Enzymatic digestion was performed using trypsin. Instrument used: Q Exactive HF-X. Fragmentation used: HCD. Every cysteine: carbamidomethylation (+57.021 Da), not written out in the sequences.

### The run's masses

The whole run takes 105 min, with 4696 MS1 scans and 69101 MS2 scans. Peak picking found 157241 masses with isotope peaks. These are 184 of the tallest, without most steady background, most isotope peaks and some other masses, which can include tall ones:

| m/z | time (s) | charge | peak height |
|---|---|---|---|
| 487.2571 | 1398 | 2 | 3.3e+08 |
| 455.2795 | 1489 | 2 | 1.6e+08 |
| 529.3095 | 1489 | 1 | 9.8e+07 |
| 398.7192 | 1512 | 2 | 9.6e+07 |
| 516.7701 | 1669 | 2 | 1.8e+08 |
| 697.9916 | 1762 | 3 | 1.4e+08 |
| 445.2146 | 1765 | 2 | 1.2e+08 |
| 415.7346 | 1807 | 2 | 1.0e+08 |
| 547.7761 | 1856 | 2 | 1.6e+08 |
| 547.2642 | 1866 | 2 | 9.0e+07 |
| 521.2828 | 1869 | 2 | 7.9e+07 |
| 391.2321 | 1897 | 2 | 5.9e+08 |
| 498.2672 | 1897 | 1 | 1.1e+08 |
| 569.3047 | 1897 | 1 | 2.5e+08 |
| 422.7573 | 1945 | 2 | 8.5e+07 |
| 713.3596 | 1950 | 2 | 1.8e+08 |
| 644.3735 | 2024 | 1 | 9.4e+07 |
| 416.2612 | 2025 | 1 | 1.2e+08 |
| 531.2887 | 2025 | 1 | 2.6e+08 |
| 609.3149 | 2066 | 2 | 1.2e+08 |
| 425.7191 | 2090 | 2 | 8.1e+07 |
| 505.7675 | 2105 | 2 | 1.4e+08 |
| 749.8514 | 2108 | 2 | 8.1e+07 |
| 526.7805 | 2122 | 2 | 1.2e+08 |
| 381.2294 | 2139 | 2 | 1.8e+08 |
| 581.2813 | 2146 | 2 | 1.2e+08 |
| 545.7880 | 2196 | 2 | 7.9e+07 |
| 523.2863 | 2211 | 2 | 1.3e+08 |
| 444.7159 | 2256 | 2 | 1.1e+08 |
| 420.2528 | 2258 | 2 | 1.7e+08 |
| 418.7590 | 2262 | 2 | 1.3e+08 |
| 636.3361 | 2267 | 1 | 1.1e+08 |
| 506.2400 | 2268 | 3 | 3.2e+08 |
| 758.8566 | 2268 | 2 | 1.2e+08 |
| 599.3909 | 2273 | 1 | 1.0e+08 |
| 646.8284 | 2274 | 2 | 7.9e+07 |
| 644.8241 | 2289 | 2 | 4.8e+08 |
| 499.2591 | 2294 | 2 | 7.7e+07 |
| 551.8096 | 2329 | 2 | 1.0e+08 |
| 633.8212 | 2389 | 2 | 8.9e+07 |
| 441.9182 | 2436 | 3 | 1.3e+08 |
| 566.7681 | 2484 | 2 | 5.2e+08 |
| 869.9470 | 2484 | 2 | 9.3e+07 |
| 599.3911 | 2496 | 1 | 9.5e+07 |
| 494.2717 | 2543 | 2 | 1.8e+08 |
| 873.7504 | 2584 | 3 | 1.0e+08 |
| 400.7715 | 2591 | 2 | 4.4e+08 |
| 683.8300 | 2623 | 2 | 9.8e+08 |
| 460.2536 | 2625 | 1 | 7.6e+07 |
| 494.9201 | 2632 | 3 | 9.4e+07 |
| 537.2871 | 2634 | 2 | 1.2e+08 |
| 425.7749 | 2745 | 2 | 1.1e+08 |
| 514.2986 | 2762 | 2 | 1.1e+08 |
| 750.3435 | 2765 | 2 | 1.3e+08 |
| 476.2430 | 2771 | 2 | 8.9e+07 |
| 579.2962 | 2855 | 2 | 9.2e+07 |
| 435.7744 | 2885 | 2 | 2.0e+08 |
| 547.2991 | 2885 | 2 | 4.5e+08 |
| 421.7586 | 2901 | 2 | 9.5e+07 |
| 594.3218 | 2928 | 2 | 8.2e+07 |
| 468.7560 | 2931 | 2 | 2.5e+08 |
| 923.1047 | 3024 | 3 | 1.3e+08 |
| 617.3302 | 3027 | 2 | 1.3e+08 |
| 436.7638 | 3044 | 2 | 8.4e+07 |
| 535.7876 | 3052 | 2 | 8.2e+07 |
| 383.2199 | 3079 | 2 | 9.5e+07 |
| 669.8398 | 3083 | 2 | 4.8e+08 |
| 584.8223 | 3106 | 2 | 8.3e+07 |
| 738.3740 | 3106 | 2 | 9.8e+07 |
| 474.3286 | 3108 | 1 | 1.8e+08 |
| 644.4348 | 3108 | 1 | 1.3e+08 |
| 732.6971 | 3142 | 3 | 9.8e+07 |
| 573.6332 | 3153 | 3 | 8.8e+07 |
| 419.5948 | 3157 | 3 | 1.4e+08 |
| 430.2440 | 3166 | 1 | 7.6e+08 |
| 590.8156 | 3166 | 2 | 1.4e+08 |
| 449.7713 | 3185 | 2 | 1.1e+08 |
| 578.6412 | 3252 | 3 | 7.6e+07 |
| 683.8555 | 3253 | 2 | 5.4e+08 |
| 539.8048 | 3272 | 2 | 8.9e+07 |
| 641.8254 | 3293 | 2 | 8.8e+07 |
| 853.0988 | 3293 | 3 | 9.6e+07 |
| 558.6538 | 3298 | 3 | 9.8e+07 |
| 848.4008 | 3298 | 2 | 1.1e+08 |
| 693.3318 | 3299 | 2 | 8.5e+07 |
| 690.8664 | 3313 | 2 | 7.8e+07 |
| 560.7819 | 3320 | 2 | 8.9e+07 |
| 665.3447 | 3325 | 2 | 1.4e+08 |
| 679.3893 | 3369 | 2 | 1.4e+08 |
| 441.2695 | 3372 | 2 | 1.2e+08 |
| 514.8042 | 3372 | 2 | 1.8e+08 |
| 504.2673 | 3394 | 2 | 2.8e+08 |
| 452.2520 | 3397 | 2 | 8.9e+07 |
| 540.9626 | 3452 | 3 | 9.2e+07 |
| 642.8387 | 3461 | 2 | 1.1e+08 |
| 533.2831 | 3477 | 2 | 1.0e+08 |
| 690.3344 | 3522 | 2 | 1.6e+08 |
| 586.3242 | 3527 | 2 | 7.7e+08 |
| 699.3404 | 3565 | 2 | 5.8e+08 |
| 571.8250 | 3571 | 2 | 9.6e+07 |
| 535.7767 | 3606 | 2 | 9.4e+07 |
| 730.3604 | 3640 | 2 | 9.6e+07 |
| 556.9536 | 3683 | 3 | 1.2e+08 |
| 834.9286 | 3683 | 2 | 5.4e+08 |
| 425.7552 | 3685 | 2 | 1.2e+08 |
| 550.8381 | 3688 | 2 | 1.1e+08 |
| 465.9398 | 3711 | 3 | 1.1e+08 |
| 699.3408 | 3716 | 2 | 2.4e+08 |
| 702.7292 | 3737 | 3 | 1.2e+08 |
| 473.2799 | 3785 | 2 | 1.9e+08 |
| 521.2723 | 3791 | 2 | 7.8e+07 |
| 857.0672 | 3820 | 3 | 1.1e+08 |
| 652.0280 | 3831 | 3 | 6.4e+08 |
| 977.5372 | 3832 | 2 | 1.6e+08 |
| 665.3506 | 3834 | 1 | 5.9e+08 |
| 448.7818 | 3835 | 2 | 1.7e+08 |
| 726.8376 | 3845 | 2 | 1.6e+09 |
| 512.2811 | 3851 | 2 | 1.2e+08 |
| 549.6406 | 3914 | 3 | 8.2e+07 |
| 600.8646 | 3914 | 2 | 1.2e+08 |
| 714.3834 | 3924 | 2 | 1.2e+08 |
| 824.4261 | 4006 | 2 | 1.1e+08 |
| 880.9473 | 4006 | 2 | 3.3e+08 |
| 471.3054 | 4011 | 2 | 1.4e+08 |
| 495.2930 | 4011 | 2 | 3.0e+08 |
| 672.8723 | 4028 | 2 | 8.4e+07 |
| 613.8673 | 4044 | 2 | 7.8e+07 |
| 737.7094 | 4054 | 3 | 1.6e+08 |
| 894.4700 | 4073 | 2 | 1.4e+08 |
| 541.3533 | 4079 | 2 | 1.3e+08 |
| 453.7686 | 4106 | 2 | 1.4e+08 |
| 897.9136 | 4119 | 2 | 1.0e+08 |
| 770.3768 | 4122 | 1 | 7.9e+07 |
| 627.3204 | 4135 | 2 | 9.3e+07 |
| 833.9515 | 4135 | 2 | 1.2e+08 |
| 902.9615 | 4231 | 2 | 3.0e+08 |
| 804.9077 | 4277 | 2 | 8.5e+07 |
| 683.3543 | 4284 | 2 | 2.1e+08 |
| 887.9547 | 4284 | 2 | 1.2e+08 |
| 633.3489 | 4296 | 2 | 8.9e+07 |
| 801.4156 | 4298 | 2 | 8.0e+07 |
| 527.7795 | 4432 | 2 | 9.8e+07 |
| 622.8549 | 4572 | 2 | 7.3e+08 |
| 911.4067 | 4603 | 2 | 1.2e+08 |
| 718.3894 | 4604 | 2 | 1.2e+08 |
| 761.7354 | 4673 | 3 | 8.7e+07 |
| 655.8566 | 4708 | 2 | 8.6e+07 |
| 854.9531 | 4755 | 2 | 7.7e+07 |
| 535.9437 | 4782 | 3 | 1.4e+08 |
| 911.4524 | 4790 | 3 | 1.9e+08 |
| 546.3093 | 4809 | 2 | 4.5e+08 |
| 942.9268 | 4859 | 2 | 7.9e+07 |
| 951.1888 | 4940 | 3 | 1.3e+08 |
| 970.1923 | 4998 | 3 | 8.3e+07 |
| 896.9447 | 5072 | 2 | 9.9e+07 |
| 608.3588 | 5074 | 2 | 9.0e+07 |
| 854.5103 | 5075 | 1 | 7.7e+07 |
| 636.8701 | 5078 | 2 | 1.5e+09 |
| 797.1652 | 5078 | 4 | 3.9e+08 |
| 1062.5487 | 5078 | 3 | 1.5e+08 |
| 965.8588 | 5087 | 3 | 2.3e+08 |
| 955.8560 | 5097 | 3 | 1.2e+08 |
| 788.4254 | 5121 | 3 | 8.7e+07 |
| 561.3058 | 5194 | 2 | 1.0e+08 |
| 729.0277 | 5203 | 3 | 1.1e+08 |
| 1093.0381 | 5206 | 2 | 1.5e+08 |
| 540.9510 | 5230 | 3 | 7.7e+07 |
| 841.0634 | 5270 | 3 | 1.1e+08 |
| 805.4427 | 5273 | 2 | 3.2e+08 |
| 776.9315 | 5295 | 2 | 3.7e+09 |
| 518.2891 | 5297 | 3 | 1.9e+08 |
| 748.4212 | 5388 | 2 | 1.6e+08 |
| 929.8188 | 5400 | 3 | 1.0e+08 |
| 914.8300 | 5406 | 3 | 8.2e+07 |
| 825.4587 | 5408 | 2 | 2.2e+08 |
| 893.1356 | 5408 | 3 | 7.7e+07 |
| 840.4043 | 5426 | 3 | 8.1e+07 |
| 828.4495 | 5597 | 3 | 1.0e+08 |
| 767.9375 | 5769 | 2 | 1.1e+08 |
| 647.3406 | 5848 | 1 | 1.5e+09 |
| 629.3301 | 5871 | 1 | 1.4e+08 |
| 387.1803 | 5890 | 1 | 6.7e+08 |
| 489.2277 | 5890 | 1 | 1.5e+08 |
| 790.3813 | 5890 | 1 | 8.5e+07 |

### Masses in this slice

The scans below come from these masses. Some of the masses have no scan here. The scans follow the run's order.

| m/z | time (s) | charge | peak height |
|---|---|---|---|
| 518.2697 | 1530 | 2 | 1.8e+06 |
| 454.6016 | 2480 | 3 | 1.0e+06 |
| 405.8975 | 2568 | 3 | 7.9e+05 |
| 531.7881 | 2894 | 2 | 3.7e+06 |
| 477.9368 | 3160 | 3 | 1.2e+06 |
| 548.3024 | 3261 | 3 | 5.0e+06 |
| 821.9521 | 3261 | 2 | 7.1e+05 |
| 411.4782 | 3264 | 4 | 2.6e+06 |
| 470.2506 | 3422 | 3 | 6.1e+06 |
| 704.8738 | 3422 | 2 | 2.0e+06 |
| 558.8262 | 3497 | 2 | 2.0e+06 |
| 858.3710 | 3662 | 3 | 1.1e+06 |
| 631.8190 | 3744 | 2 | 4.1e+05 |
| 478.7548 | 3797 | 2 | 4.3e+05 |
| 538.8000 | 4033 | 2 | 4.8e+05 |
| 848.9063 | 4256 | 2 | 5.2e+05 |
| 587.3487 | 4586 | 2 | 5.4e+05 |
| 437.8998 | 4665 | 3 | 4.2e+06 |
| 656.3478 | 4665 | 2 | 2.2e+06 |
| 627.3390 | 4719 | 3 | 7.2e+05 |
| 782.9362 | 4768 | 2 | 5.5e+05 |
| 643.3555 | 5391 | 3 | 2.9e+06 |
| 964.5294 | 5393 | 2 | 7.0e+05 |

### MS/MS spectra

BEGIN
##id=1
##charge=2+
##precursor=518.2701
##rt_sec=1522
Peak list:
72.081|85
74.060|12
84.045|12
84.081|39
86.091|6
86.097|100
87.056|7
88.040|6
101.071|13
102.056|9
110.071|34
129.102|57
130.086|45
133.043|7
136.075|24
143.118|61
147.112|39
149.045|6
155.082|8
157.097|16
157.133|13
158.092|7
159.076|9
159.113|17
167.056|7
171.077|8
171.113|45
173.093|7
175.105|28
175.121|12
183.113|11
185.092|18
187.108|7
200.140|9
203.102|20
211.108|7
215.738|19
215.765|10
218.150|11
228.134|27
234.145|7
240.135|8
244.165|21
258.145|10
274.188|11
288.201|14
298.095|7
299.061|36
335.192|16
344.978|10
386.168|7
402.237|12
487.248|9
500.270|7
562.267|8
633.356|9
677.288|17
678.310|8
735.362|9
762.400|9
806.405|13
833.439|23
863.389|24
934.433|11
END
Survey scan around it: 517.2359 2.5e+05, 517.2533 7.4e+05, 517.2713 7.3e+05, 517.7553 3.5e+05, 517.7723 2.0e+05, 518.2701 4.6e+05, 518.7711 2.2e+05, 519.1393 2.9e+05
Candidate sequences:
- TTAENAISTK, 0.99
What each peak is:
74.06 → a1
84.05 → Imm-E-H2O
84.08 → Imm-K-NH3
86.10 → Imm-L/I
87.06 → Imm-N
102.06 → Imm-E
129.10 → y1-H2O
130.09 → y1-NH3
147.11 → y1
175.11 → a2
185.09 → b2-H2O
203.10 → b2
335.19 → y3
386.17 → AENA internal
633.36 → y6
762.40 → y7
833.44 → y8

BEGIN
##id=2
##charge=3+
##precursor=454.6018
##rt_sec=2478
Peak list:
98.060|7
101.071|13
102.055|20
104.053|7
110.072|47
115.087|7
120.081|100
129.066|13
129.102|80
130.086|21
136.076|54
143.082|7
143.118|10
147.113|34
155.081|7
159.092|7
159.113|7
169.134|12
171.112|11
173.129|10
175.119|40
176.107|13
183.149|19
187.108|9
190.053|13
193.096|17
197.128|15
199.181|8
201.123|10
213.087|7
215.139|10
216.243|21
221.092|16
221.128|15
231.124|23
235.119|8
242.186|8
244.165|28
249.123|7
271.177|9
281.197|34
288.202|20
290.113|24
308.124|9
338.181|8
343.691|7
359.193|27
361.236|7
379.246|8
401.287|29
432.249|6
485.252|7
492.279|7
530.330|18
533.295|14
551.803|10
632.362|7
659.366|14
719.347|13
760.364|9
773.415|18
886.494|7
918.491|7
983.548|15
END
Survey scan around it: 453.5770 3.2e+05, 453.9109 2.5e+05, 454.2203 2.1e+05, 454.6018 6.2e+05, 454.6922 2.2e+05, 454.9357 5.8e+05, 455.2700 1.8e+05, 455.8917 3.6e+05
Candidate sequences:
- LKHPINEEILR, 0.99
What each peak is:
102.06 → Imm-E
110.07 → Imm-H
175.12 → y1
242.19 → b2
271.18 → y2-NH3
288.20 → y2
361.24 → b3-H2O
379.25 → b3
401.29 → y3
492.28 → y8 2+
530.33 → y4
551.80 → y9-H2O 2+
659.37 → y5
773.42 → y6
886.49 → y7
983.55 → y8

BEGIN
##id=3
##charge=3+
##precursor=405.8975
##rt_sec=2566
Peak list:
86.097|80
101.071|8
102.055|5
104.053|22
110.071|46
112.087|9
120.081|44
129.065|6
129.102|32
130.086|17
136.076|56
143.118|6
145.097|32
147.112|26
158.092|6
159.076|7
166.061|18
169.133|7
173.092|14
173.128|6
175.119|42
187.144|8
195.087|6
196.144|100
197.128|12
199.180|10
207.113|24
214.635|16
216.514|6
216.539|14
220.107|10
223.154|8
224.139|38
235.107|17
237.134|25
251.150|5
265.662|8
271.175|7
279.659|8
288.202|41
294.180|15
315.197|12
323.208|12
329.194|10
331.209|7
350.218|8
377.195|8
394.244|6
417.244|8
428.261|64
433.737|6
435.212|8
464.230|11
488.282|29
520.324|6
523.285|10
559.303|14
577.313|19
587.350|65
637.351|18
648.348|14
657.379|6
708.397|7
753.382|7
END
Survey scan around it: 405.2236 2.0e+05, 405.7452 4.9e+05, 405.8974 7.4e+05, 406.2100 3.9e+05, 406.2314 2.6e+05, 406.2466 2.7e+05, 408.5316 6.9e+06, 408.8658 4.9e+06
Candidate sequences:
- VHIIGHMPVGR, 0.99
What each peak is:
86.10 → Imm-L/I
104.05 → Imm-M
110.07 → Imm-H
112.09 → Imm-R-NH3
158.09 → y1-NH3
175.12 → y1
214.64 → y4 2+
237.13 → b2
329.19 → b6 2+
331.21 → y3
350.22 → b3
377.20 → y7 2+
428.26 → y4
433.74 → y8 2+
520.32 → b5
559.30 → y5
657.38 → b6
753.38 → y7

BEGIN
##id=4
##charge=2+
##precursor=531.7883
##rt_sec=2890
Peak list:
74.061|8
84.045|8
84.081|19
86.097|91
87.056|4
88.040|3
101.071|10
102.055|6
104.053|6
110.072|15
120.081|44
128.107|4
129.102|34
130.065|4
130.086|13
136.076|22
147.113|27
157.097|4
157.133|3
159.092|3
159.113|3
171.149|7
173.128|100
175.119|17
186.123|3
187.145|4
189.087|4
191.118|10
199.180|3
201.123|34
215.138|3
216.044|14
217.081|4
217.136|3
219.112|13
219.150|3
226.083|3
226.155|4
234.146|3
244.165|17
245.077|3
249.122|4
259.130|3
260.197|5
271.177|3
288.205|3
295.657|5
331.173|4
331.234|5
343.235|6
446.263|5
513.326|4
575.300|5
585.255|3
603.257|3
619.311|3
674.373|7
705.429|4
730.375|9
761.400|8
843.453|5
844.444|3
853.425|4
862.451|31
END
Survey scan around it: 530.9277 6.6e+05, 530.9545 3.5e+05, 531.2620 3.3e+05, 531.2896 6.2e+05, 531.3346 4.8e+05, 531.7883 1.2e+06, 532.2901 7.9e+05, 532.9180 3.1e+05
Candidate sequences:
- TVTSVEDALK, 0.99
What each peak is:
74.06 → a1
84.05 → Imm-E-H2O
84.08 → Imm-K-NH3
86.10 → Imm-L/I
88.04 → Imm-D
102.06 → Imm-E
129.10 → y1-H2O
130.09 → y1-NH3
147.11 → y1
173.13 → a2
189.09 → TS internal
201.12 → b2
217.08 → ED-CO internal
245.08 → ED internal
260.20 → y2
331.23 → y3
446.26 → y4
575.30 → y5
674.37 → y6
761.40 → y7
844.44 → y8-H2O
862.45 → y8

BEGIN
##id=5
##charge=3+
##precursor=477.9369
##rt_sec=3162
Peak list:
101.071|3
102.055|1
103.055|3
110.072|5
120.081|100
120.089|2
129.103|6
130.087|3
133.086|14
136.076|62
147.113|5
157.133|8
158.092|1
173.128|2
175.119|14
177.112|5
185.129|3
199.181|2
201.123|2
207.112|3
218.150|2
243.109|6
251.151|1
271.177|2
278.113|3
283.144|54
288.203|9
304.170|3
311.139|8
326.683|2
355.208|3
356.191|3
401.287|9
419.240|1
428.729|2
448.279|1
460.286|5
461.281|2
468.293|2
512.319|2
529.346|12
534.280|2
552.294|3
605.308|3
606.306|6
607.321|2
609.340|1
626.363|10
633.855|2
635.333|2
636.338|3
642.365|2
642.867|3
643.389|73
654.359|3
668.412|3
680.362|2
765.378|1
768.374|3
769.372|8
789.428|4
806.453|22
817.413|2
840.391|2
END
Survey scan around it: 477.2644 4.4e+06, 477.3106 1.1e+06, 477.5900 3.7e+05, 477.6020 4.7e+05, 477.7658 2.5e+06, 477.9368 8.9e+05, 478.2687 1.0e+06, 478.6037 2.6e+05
Candidate sequences:
- FSRPFQSLIHAK isolated at M+1, 0.95
What each peak is:
101.07 → Imm-Q
110.07 → Imm-H
120.08 → Imm-F
129.10 → y1-H2O
130.09 → y1-NH3
147.11 → y1
201.12 → y2-NH3
207.11 → a2
218.15 → y2
355.21 → y3
468.29 → y4
607.32 → b10 2+
633.86 → y11-NH3 2+
635.33 → b5
636.34 → b5 M+1
642.37 → y11 2+
642.87 → y11 2+ M+1
668.41 → y6

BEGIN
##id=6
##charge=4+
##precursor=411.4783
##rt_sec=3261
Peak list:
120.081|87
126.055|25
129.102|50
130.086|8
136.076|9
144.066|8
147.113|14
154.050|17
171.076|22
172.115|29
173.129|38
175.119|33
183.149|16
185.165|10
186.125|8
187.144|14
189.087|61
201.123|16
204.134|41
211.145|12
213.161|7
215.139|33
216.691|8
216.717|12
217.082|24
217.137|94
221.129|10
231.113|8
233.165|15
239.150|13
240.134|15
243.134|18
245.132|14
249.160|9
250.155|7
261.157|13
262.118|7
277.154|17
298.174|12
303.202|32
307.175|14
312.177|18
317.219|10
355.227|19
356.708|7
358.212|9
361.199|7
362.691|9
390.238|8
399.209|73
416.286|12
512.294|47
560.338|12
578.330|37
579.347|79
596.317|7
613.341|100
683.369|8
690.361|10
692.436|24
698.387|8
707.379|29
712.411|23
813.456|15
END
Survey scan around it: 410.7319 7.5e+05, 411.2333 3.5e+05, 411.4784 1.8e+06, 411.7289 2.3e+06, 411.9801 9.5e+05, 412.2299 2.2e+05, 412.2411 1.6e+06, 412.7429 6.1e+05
Candidate sequences:
- SEQKPLFTVTLN[+0.9840]HK, 0.70
What each peak is:
120.08 → Imm-F
129.10 → y1-H2O
130.09 → y1-NH3
147.11 → y1
189.09 → a2
217.08 → b2
307.18 → y5 2+
356.71 → y6 2+
399.21 → y3
512.29 → y4
596.32 → y5-NH3
613.34 → y5
683.37 → b6
712.41 → y6
813.46 → y7

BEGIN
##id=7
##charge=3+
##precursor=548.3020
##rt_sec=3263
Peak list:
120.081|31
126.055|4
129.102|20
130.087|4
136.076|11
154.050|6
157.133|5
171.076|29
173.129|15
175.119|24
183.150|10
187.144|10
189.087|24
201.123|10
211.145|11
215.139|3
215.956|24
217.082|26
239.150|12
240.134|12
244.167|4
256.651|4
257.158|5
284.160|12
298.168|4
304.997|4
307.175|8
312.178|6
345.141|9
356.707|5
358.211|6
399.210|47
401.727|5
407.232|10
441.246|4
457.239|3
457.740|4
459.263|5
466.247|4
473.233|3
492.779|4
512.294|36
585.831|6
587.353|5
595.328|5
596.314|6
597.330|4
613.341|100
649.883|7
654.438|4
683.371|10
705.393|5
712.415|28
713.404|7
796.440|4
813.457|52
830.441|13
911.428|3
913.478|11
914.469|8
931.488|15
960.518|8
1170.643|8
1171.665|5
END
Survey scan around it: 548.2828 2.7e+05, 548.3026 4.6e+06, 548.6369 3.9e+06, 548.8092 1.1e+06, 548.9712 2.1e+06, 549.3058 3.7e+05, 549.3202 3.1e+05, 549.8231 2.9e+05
Candidate sequences:
- SEQKPLFTVTLN[+0.9840]HK, 0.80
What each peak is:
120.08 → Imm-F
129.10 → y1-H2O
130.09 → y1-NH3
173.13 → TV-CO internal
183.15 → PL-CO internal
187.14 → TL-CO internal
189.09 → a2
201.12 → TV internal
211.15 → PL internal
215.14 → TL internal
217.08 → b2
298.17 → y5-H2O 2+
345.14 → b3
356.71 → y6 2+
358.21 → PLF internal
407.23 → y7 2+
457.24 → b8-H2O 2+
457.74 → b8-NH3 2+
459.26 → PLFT internal
466.25 → b8 2+
473.23 → b4
585.83 → y10 2+
595.33 → y5-H2O
596.31 → y5-NH3
613.34 → y5
649.88 → y11 2+
683.37 → b6
705.39 → y12-NH3 2+
813.46 → y7
830.44 → b7
913.48 → b8-H2O
914.47 → b8-NH3
931.49 → b8
960.52 → y8
1170.64 → y10

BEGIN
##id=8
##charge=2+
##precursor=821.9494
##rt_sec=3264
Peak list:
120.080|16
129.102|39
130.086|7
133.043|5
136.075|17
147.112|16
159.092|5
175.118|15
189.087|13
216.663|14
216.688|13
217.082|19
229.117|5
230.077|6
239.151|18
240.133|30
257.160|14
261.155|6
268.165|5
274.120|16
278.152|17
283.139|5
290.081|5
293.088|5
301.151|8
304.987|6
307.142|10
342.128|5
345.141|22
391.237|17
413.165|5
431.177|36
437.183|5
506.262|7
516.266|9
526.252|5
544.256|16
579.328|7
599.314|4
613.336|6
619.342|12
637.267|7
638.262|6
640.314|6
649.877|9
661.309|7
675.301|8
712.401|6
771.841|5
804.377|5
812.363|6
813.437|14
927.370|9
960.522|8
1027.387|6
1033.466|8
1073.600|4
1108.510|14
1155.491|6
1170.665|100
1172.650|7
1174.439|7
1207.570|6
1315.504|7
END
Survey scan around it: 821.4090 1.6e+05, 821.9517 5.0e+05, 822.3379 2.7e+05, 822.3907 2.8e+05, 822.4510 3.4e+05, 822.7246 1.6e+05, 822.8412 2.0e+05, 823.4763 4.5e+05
Candidate sequences:
- SEQKPLFTVTLN[+0.9840]HK, 0.75
What each peak is:
120.08 → Imm-F
129.10 → y1-H2O
130.09 → y1-NH3
147.11 → y1
189.09 → a2
217.08 → b2
345.14 → b3
613.34 → y5
649.88 → y11 2+
712.40 → y6
813.44 → y7
960.52 → y8
1073.60 → y9
1170.67 → y10

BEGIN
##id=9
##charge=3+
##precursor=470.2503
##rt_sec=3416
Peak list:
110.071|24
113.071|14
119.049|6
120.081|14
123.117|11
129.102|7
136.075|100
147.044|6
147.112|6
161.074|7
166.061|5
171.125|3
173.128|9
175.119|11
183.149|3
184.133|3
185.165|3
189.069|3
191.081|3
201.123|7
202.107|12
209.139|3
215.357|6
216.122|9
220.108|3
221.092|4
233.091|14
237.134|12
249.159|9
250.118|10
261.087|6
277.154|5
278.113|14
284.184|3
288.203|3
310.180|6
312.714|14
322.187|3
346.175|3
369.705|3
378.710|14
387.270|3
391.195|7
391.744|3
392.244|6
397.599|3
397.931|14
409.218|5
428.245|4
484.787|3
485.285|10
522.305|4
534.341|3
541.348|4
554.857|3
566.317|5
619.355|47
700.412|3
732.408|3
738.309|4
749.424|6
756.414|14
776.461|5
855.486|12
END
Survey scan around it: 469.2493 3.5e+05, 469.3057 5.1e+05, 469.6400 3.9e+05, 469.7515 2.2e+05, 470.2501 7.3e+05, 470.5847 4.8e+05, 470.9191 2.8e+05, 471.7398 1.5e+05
Candidate sequences:
- YNYIVHPLAYR, 0.99
What each peak is:
110.07 → Imm-H
136.08 → Imm-Y
175.12 → y1
209.14 → VH-CO internal
237.13 → VH internal
249.16 → YI-CO internal
250.12 → a2
261.09 → b2-NH3
277.15 → YI internal
278.11 → b2
310.18 → y5 2+
378.71 → y6 2+
391.20 → NYI internal
409.22 → y3
428.25 → y7 2+
484.79 → y8 2+
522.31 → y4
566.32 → y9 2+
619.36 → y5
756.41 → y6
855.49 → y7

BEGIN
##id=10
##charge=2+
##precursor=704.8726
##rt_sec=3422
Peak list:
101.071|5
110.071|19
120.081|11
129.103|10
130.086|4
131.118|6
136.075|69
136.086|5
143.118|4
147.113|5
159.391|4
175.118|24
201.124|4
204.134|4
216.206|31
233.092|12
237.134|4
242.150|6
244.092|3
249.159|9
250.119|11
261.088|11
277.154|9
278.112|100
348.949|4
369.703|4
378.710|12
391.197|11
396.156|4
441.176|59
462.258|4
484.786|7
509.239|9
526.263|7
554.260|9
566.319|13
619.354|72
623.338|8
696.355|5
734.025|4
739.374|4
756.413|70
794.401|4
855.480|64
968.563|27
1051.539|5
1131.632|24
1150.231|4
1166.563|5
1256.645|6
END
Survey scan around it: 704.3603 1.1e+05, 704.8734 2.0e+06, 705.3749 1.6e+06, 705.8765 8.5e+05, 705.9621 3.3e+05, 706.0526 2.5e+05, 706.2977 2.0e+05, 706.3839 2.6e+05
Same neutral mass as scan 9, at another charge and at about the same time. Shared peaks include that scan's b2, y1, y5, y6, y6 2+, y7, y8 2+ and y9 2+.
Candidate sequences:
- YNYIVHPLAYR, 0.99
What each peak is:
110.07 → Imm-H
136.08 → Imm-Y
175.12 → y1
237.13 → VH internal
249.16 → YI-CO internal
250.12 → a2
261.09 → b2-NH3
277.15 → YI internal
278.11 → b2
378.71 → y6 2+
391.20 → NYI internal
441.18 → b3
484.79 → y8 2+
526.26 → a4
554.26 → b4
566.32 → y9 2+
619.35 → y5
623.34 → y10 2+
696.36 → p-NH3 2+
756.41 → y6
855.48 → y7
968.56 → y8
1131.63 → y9

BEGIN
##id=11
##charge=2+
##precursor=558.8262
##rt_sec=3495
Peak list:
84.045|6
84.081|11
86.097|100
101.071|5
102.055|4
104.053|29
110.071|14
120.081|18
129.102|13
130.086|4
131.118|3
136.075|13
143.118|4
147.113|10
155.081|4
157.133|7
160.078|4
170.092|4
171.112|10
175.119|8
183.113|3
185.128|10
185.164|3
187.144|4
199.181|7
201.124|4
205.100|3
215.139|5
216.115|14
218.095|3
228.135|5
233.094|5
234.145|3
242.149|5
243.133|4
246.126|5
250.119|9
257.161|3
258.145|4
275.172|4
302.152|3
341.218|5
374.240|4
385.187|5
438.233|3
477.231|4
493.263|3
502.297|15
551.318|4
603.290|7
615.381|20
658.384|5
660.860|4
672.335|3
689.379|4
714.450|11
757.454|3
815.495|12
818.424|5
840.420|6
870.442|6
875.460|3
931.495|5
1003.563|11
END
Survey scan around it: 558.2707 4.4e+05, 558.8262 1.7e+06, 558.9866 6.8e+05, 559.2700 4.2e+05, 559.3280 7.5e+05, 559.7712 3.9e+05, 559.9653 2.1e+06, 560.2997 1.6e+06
Candidate sequences:
- IGMTVIGAVQK, 0.99
What each peak is:
84.05 → Imm-Q-NH3
84.08 → Imm-K-NH3
86.10 → Imm-L/I
101.07 → Imm-Q
104.05 → Imm-M
129.10 → y1-H2O
130.09 → y1-NH3
143.12 → a2
147.11 → y1
171.11 → b2
183.11 → TV-H2O internal
201.12 → TV internal
205.10 → MT-CO internal
228.14 → VQ internal
233.09 → MT internal
242.15 → IGA internal
257.16 → y2-H2O
258.15 → y2-NH3
275.17 → y2
302.15 → b3
341.22 → VIGA internal
374.24 → y3
385.19 → b4-H2O
502.30 → y5
615.38 → y6
714.45 → y7
815.50 → y8
1003.56 → y10

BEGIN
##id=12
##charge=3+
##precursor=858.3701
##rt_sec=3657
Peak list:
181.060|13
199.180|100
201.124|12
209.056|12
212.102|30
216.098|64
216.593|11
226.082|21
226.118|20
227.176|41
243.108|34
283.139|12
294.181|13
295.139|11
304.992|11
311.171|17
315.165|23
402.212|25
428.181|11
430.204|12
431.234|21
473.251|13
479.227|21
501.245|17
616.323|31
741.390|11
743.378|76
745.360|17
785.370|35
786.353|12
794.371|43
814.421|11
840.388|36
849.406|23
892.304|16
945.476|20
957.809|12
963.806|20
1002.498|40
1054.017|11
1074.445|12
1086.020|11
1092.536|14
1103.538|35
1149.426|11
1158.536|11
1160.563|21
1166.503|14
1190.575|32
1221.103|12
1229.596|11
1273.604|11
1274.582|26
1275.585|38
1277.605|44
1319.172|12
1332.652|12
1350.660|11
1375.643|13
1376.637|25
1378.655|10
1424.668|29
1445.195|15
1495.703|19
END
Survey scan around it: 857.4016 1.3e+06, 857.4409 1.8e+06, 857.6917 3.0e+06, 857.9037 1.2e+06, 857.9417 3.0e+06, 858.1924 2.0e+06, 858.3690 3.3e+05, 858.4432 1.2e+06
Candidate sequences:
- NQGQCGSCWAFSSTGSLEGQHFK, 0.99
What each peak is:
226.08 → b2-NH3
243.11 → b2
294.18 → y2
428.18 → b4
431.23 → y3
473.25 → y8 2+
616.32 → y5
745.36 → y6
892.30 → b8
945.48 → y8
1002.50 → y9
1103.54 → y10
1149.43 → b10
1190.58 → y11
1277.61 → y12
1424.67 → y13
1495.70 → y14

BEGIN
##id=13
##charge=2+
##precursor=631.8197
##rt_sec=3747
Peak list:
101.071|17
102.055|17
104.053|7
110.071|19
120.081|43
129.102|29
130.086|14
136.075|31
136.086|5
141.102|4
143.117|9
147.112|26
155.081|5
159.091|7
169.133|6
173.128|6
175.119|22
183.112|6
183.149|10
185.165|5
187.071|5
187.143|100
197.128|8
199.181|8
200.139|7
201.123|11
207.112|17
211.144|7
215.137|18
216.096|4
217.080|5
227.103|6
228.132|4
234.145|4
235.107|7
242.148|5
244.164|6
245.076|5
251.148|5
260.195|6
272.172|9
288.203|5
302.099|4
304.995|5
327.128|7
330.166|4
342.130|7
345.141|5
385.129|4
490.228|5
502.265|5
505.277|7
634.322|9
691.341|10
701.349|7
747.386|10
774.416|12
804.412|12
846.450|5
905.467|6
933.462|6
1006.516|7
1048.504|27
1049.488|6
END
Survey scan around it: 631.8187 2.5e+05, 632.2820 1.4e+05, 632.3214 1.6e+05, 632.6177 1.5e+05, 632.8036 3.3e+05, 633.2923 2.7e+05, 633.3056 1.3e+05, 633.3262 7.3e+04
Candidate sequences:
- TIDDAIEMNIK, 0.99
What each peak is:
102.06 → Imm-E
104.05 → Imm-M
129.10 → y1-H2O
130.09 → y1-NH3
147.11 → y1
187.14 → a2
197.13 → b2-H2O
215.14 → b2
260.20 → y2
302.10 → DDA internal
330.17 → b3
505.28 → y4
634.32 → y5
933.46 → y8
1048.50 → y9

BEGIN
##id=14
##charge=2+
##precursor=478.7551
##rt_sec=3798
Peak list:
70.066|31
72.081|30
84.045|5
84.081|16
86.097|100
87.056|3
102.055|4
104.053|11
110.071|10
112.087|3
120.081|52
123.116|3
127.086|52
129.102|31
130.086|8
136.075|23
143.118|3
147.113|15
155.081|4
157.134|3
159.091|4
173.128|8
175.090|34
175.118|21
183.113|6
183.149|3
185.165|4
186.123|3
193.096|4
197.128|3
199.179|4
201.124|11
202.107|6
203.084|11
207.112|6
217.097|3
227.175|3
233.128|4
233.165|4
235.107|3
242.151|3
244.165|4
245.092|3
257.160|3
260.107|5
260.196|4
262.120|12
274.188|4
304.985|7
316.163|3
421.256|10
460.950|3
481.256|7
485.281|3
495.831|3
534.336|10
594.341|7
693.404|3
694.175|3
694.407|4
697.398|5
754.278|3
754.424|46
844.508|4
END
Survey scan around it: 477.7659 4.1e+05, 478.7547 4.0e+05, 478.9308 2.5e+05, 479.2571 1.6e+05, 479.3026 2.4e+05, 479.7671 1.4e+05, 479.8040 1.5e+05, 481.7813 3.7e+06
Candidate sequences:
- AMGYIFVR, 0.99
What each peak is:
72.08 → Imm-V
86.10 → Imm-L/I
104.05 → Imm-M
112.09 → Imm-R-NH3
120.08 → Imm-F
136.08 → Imm-Y
175.09 → a2
175.12 → y1
203.08 → b2
257.16 → y2-NH3
260.11 → b3
274.19 → y2
421.26 → y3
534.34 → y4
697.40 → y5
754.42 → y6

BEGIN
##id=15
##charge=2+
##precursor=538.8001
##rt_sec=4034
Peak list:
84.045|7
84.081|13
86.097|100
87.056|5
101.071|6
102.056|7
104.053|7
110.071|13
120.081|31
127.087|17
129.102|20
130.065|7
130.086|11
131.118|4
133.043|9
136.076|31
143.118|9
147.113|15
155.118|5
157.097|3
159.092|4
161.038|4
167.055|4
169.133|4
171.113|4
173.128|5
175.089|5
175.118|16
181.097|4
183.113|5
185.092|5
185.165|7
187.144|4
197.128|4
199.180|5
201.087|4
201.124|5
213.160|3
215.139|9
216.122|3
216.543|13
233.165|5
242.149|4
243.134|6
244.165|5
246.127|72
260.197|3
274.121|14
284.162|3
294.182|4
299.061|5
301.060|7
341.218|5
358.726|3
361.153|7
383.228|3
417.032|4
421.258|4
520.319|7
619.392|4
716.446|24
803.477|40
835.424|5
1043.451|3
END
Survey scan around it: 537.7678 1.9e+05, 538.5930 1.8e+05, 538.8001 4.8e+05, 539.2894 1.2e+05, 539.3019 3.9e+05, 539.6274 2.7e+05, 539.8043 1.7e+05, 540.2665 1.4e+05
Candidate sequences:
- CISPVVVFR, 0.99
What each peak is:
86.10 → Imm-L/I
120.08 → Imm-F
133.04 → a1
157.10 → SP-CO internal
169.13 → PV-CO internal
173.13 → IS-CO internal
175.12 → y1
183.11 → IS-H2O internal
185.09 → SP internal
197.13 → PV internal
201.12 → IS internal
246.13 → a2
274.12 → b2
284.16 → SPV internal
358.73 → y6 2+
361.15 → b3
383.23 → SPVV internal
421.26 → y3
520.32 → y4
619.39 → y5
716.45 → y6
803.48 → y7

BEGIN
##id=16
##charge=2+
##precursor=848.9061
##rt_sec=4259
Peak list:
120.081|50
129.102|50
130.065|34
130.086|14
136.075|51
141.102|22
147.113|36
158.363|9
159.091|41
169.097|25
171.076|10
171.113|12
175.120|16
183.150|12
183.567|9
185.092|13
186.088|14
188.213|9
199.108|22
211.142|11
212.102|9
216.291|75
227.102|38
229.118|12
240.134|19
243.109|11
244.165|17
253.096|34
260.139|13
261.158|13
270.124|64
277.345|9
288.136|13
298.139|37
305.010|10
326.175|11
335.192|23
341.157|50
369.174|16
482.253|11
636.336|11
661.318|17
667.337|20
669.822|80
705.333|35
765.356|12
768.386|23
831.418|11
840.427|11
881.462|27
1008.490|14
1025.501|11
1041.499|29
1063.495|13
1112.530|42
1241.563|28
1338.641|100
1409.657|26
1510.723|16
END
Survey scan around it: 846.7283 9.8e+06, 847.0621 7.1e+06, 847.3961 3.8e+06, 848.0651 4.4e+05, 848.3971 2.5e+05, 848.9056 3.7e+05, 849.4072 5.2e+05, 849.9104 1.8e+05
Candidate sequences:
- WTAPEACLTNAFSTK, 0.99
What each peak is:
120.08 → Imm-F
129.10 → y1-H2O
130.09 → y1-NH3
141.10 → AP-CO internal
147.11 → y1
159.09 → Imm-W
169.10 → AP internal
186.09 → NA internal
199.11 → PE-CO internal
227.10 → PE internal
260.14 → a2
270.12 → b2-H2O
288.14 → b2
298.14 → APE internal
335.19 → y3
341.16 → b3-H2O
369.17 → APEA internal
482.25 → y4
661.32 → y12-NH3 2+
667.34 → y6
669.82 → y12 2+
705.33 → y13 2+
768.39 → y7
881.46 → y8
1041.50 → y9
1112.53 → y10
1241.56 → y11
1338.64 → y12
1409.66 → y13
1510.72 → y14

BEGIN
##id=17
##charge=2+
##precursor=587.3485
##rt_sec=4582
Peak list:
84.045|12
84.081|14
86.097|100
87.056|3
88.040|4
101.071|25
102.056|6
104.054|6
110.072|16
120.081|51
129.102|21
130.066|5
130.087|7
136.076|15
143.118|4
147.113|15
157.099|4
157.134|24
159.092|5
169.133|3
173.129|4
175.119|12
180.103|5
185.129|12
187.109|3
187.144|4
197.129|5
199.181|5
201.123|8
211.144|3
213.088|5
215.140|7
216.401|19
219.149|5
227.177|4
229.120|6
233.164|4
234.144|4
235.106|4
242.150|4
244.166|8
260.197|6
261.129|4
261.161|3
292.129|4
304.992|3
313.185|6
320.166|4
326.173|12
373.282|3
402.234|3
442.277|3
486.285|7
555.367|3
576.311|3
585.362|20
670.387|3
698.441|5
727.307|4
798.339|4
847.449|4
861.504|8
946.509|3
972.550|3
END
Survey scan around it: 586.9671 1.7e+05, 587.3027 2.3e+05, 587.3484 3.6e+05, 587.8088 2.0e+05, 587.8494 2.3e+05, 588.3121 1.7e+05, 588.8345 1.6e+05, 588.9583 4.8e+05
Candidate sequences:
- ALQYLPDIIK, 0.99
What each peak is:
84.05 → Imm-Q-NH3
84.08 → Imm-K-NH3
86.10 → Imm-L/I
88.04 → Imm-D
101.07 → Imm-Q
129.10 → y1-H2O
130.09 → y1-NH3
136.08 → Imm-Y
147.11 → y1
157.13 → a2
185.13 → b2
260.20 → y2
313.19 → b3
326.17 → LPD internal
373.28 → y3
486.29 → y8-H2O 2+
585.36 → y5
698.44 → y6
861.50 → y7
972.55 → y8-NH3

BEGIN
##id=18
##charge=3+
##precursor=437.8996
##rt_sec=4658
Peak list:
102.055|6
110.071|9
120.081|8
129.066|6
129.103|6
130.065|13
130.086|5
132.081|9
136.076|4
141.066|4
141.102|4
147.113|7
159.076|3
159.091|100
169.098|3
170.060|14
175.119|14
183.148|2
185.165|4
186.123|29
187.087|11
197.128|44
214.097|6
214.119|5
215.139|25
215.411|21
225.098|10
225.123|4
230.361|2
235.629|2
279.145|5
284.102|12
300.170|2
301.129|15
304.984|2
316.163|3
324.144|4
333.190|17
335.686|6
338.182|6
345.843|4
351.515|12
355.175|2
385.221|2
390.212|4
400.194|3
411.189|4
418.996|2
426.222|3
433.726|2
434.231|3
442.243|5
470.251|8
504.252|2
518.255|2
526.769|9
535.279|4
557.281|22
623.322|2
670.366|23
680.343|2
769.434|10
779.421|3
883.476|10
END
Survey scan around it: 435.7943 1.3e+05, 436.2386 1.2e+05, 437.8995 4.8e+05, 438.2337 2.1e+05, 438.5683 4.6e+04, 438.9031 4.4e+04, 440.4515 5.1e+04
Candidate sequences:
- ELWNVLSHWK, 0.99
What each peak is:
102.06 → a1
110.07 → Imm-H
129.10 → y1-H2O
130.09 → y1-NH3
147.11 → y1
159.09 → Imm-W
186.12 → NV-CO internal
214.12 → NV internal
215.14 → a2
225.10 → SH internal
225.12 → b2-H2O
235.63 → y3 2+
279.15 → y4 2+
300.17 → LW internal
301.13 → WN internal
316.16 → y2-NH3
324.14 → HW internal
333.19 → y2
335.69 → y5 2+
338.18 → LSH internal
385.22 → y6 2+
433.73 → y7-NH3 2+
442.24 → y7 2+
470.25 → y3
526.77 → y8-NH3 2+
535.28 → y8 2+
557.28 → y4
670.37 → y5
769.43 → y6
883.48 → y7

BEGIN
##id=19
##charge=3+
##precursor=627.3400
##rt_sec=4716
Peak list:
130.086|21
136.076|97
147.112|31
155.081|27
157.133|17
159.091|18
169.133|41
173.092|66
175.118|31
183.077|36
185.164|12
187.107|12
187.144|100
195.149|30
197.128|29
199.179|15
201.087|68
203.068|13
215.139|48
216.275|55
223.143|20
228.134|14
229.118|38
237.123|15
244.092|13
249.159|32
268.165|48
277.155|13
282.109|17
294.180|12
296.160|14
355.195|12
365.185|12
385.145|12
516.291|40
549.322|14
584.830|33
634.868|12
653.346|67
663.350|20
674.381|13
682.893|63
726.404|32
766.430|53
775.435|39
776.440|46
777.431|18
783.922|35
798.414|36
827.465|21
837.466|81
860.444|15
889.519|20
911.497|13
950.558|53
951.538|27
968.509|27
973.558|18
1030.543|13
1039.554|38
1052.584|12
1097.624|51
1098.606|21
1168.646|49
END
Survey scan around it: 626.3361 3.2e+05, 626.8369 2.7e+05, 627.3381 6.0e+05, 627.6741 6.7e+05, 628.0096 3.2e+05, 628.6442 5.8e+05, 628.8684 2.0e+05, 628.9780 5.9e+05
Candidate sequences:
- EAIDSPVAFLALHNQVR, 0.99
What each peak is:
173.09 → a2
175.12 → y1
183.08 → b2-H2O
201.09 → b2
268.17 → PVA internal
296.16 → b3-H2O
355.20 → SPVA internal
516.29 → y4
549.32 → y9 2+
584.83 → y10 2+
653.35 → y5
674.38 → y12-NH3 2+
682.89 → y12 2+
726.40 → y13 2+
766.43 → y6
783.92 → y14 2+
837.47 → y7
950.56 → y8
1097.62 → y9
1168.65 → y10

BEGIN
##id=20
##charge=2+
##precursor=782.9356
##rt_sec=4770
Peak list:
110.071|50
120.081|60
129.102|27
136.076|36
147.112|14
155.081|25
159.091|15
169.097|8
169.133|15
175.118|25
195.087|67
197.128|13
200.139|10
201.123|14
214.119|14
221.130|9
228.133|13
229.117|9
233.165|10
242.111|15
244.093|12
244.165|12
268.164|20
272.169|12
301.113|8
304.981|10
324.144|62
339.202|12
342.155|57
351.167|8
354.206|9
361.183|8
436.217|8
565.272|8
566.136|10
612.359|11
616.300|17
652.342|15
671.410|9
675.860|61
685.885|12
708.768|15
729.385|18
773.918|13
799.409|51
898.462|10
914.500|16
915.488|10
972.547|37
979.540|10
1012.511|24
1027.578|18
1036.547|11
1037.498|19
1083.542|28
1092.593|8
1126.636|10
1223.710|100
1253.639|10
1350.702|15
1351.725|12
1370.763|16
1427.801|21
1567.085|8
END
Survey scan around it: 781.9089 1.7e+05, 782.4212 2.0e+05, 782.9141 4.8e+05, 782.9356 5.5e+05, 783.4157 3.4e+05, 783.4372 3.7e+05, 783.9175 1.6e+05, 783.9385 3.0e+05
Candidate sequences:
- HGFPVLNEVAQVVR, 0.99
What each peak is:
110.07 → Imm-H
120.08 → Imm-F
169.13 → PV-CO internal
175.12 → y1
195.09 → b2
197.13 → PV internal
200.14 → LN-CO internal
201.12 → EV-CO internal
228.13 → LN internal
229.12 → EV internal
244.09 → NE internal
324.14 → b3-H2O
342.16 → b3
612.36 → y11 2+
671.41 → y6
685.89 → y12 2+
773.92 → p-H2O 2+
914.50 → y8
1027.58 → y9
1126.64 → y10
1223.71 → y11
1370.76 → y12
1427.80 → y13

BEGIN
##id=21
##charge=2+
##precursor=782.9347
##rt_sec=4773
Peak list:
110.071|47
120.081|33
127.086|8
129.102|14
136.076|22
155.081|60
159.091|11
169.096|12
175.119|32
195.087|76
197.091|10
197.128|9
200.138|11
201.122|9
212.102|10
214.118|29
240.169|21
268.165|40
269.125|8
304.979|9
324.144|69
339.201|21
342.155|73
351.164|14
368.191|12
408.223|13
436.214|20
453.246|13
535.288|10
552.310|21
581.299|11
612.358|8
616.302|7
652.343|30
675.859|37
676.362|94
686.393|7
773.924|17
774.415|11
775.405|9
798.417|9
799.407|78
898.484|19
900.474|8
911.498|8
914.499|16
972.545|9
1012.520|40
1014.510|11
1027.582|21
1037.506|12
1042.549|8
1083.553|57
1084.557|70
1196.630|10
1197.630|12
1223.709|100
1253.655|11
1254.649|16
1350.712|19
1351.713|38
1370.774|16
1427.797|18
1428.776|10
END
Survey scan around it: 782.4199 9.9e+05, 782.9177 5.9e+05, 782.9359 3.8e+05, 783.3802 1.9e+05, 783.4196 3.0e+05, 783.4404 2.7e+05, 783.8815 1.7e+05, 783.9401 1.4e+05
Same precursor as scan 20 and at about the same time. Shared peaks include that scan's b3, y1, y8, y9, y11, y11 2+, y12 and y13.
Candidate sequences:
- HGFPVLNEVAQVVR, 0.90
What each peak is:
110.07 → Imm-H
120.08 → Imm-F
175.12 → y1
195.09 → b2
324.14 → b3-H2O
342.16 → b3
612.36 → y11 2+
773.92 → p-H2O 2+
774.42 → p-NH3 2+
914.50 → y8
1027.58 → y9
1223.71 → y11
1370.77 → y12
1427.80 → y13

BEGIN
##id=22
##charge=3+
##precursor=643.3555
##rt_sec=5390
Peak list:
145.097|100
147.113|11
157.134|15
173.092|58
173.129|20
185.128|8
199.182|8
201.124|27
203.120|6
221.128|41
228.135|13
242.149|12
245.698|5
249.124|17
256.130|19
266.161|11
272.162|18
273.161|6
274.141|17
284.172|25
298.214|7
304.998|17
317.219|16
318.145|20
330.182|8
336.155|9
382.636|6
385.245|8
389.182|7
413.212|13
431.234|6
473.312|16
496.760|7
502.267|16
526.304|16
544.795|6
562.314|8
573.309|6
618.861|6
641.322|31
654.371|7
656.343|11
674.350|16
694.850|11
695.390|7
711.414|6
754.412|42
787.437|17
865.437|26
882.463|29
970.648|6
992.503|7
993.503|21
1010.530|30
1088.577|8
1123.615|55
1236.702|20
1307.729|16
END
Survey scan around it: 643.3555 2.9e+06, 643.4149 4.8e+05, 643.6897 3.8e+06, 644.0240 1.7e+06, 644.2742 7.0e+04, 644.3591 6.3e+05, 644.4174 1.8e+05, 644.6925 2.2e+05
Candidate sequences:
- TATFSIAILQQLDLEHK, 0.99
What each peak is:
145.10 → a2
147.11 → y1
157.13 → IA-CO internal
173.09 → b2
173.13 → SI-CO internal
185.13 → IA internal
201.12 → SI internal
221.13 → TF-CO internal
242.15 → LQ internal
249.12 → TF internal
256.13 → b3-H2O
266.16 → y2-H2O
272.16 → SIA internal
274.14 → b3
284.17 → y2
298.21 → IAI internal
318.15 → TFS-H2O internal
336.16 → TFS internal
385.25 → SIAI internal
413.21 → y3
496.76 → y8-H2O 2+
526.30 → y4
562.31 → y9 2+
618.86 → y10 2+
641.32 → y5
654.37 → y11 2+
674.35 → b7-H2O
754.41 → y6
787.44 → b8-H2O
865.44 → y7-NH3
882.46 → y7
992.50 → y8-H2O
993.50 → y8-NH3
1010.53 → y8
1123.62 → y9
1236.70 → y10
1307.73 → y11

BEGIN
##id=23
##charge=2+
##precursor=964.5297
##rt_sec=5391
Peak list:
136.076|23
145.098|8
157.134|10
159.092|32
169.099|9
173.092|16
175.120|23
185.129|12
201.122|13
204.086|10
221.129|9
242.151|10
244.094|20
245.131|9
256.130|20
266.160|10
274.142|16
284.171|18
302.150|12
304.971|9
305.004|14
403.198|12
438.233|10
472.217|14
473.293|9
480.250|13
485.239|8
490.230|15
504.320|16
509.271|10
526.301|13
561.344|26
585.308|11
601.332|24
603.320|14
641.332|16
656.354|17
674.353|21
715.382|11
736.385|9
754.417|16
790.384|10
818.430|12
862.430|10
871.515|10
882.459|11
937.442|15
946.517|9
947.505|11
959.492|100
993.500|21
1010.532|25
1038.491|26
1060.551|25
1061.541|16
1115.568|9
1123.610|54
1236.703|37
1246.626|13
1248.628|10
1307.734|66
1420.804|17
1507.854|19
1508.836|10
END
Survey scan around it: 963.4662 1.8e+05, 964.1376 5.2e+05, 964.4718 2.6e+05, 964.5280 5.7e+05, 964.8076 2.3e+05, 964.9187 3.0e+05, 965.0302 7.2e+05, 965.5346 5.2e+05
Same neutral mass as scan 22, at another charge and at about the same time. Recurring here: that scan's y4, y5, y6, y7, y8, y9, y10 and y11.
Candidate sequences:
- TATFSIAILQQLDLEHK, 0.99
What each peak is:
145.10 → a2
157.13 → IA-CO internal
173.09 → b2
185.13 → IA internal
201.12 → SI internal
242.15 → LQ internal
256.13 → b3-H2O
266.16 → y2-H2O
274.14 → b3
284.17 → y2
403.20 → b4-H2O
485.24 → QQLD internal
490.23 → b5-H2O
509.27 → y4-NH3
526.30 → y4
603.32 → b6-H2O
641.33 → y5
674.35 → b7-H2O
736.39 → y6-H2O
754.42 → y6
882.46 → y7
993.50 → y8-NH3
1010.53 → y8
1123.61 → y9
1236.70 → y10
1307.73 → y11
1420.80 → y12
1507.85 → y13

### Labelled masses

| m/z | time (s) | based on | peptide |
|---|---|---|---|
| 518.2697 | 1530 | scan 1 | TTAENAISTK |
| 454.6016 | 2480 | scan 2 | LKHPINEEILR |
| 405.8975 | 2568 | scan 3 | VHIIGHMPVGR |
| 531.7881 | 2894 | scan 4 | TVTSVEDALK |
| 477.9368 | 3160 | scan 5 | FSRPFQSLIHAK isolated at M+1 |
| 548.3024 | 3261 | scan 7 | SEQKPLFTVTLN[+0.9840]HK (uncertain) |
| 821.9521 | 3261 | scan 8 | SEQKPLFTVTLN[+0.9840]HK (uncertain) |
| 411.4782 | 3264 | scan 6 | SEQKPLFTVTLN[+0.9840]HK (uncertain) |
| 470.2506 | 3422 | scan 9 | YNYIVHPLAYR |
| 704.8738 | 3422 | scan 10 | YNYIVHPLAYR |
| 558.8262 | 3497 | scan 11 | IGMTVIGAVQK |
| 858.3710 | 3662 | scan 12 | NQGQCGSCWAFSSTGSLEGQHFK |
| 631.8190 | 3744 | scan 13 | TIDDAIEMNIK |
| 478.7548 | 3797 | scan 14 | AMGYIFVR |
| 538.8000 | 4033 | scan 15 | CISPVVVFR |
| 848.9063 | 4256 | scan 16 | WTAPEACLTNAFSTK |
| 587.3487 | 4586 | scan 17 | ALQYLPDIIK |
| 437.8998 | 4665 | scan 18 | ELWNVLSHWK |
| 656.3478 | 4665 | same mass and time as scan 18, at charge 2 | ELWNVLSHWK |
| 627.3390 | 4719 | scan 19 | EAIDSPVAFLALHNQVR |
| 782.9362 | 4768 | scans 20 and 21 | HGFPVLNEVAQVVR |
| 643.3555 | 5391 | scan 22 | TATFSIAILQQLDLEHK |
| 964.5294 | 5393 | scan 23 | TATFSIAILQQLDLEHK |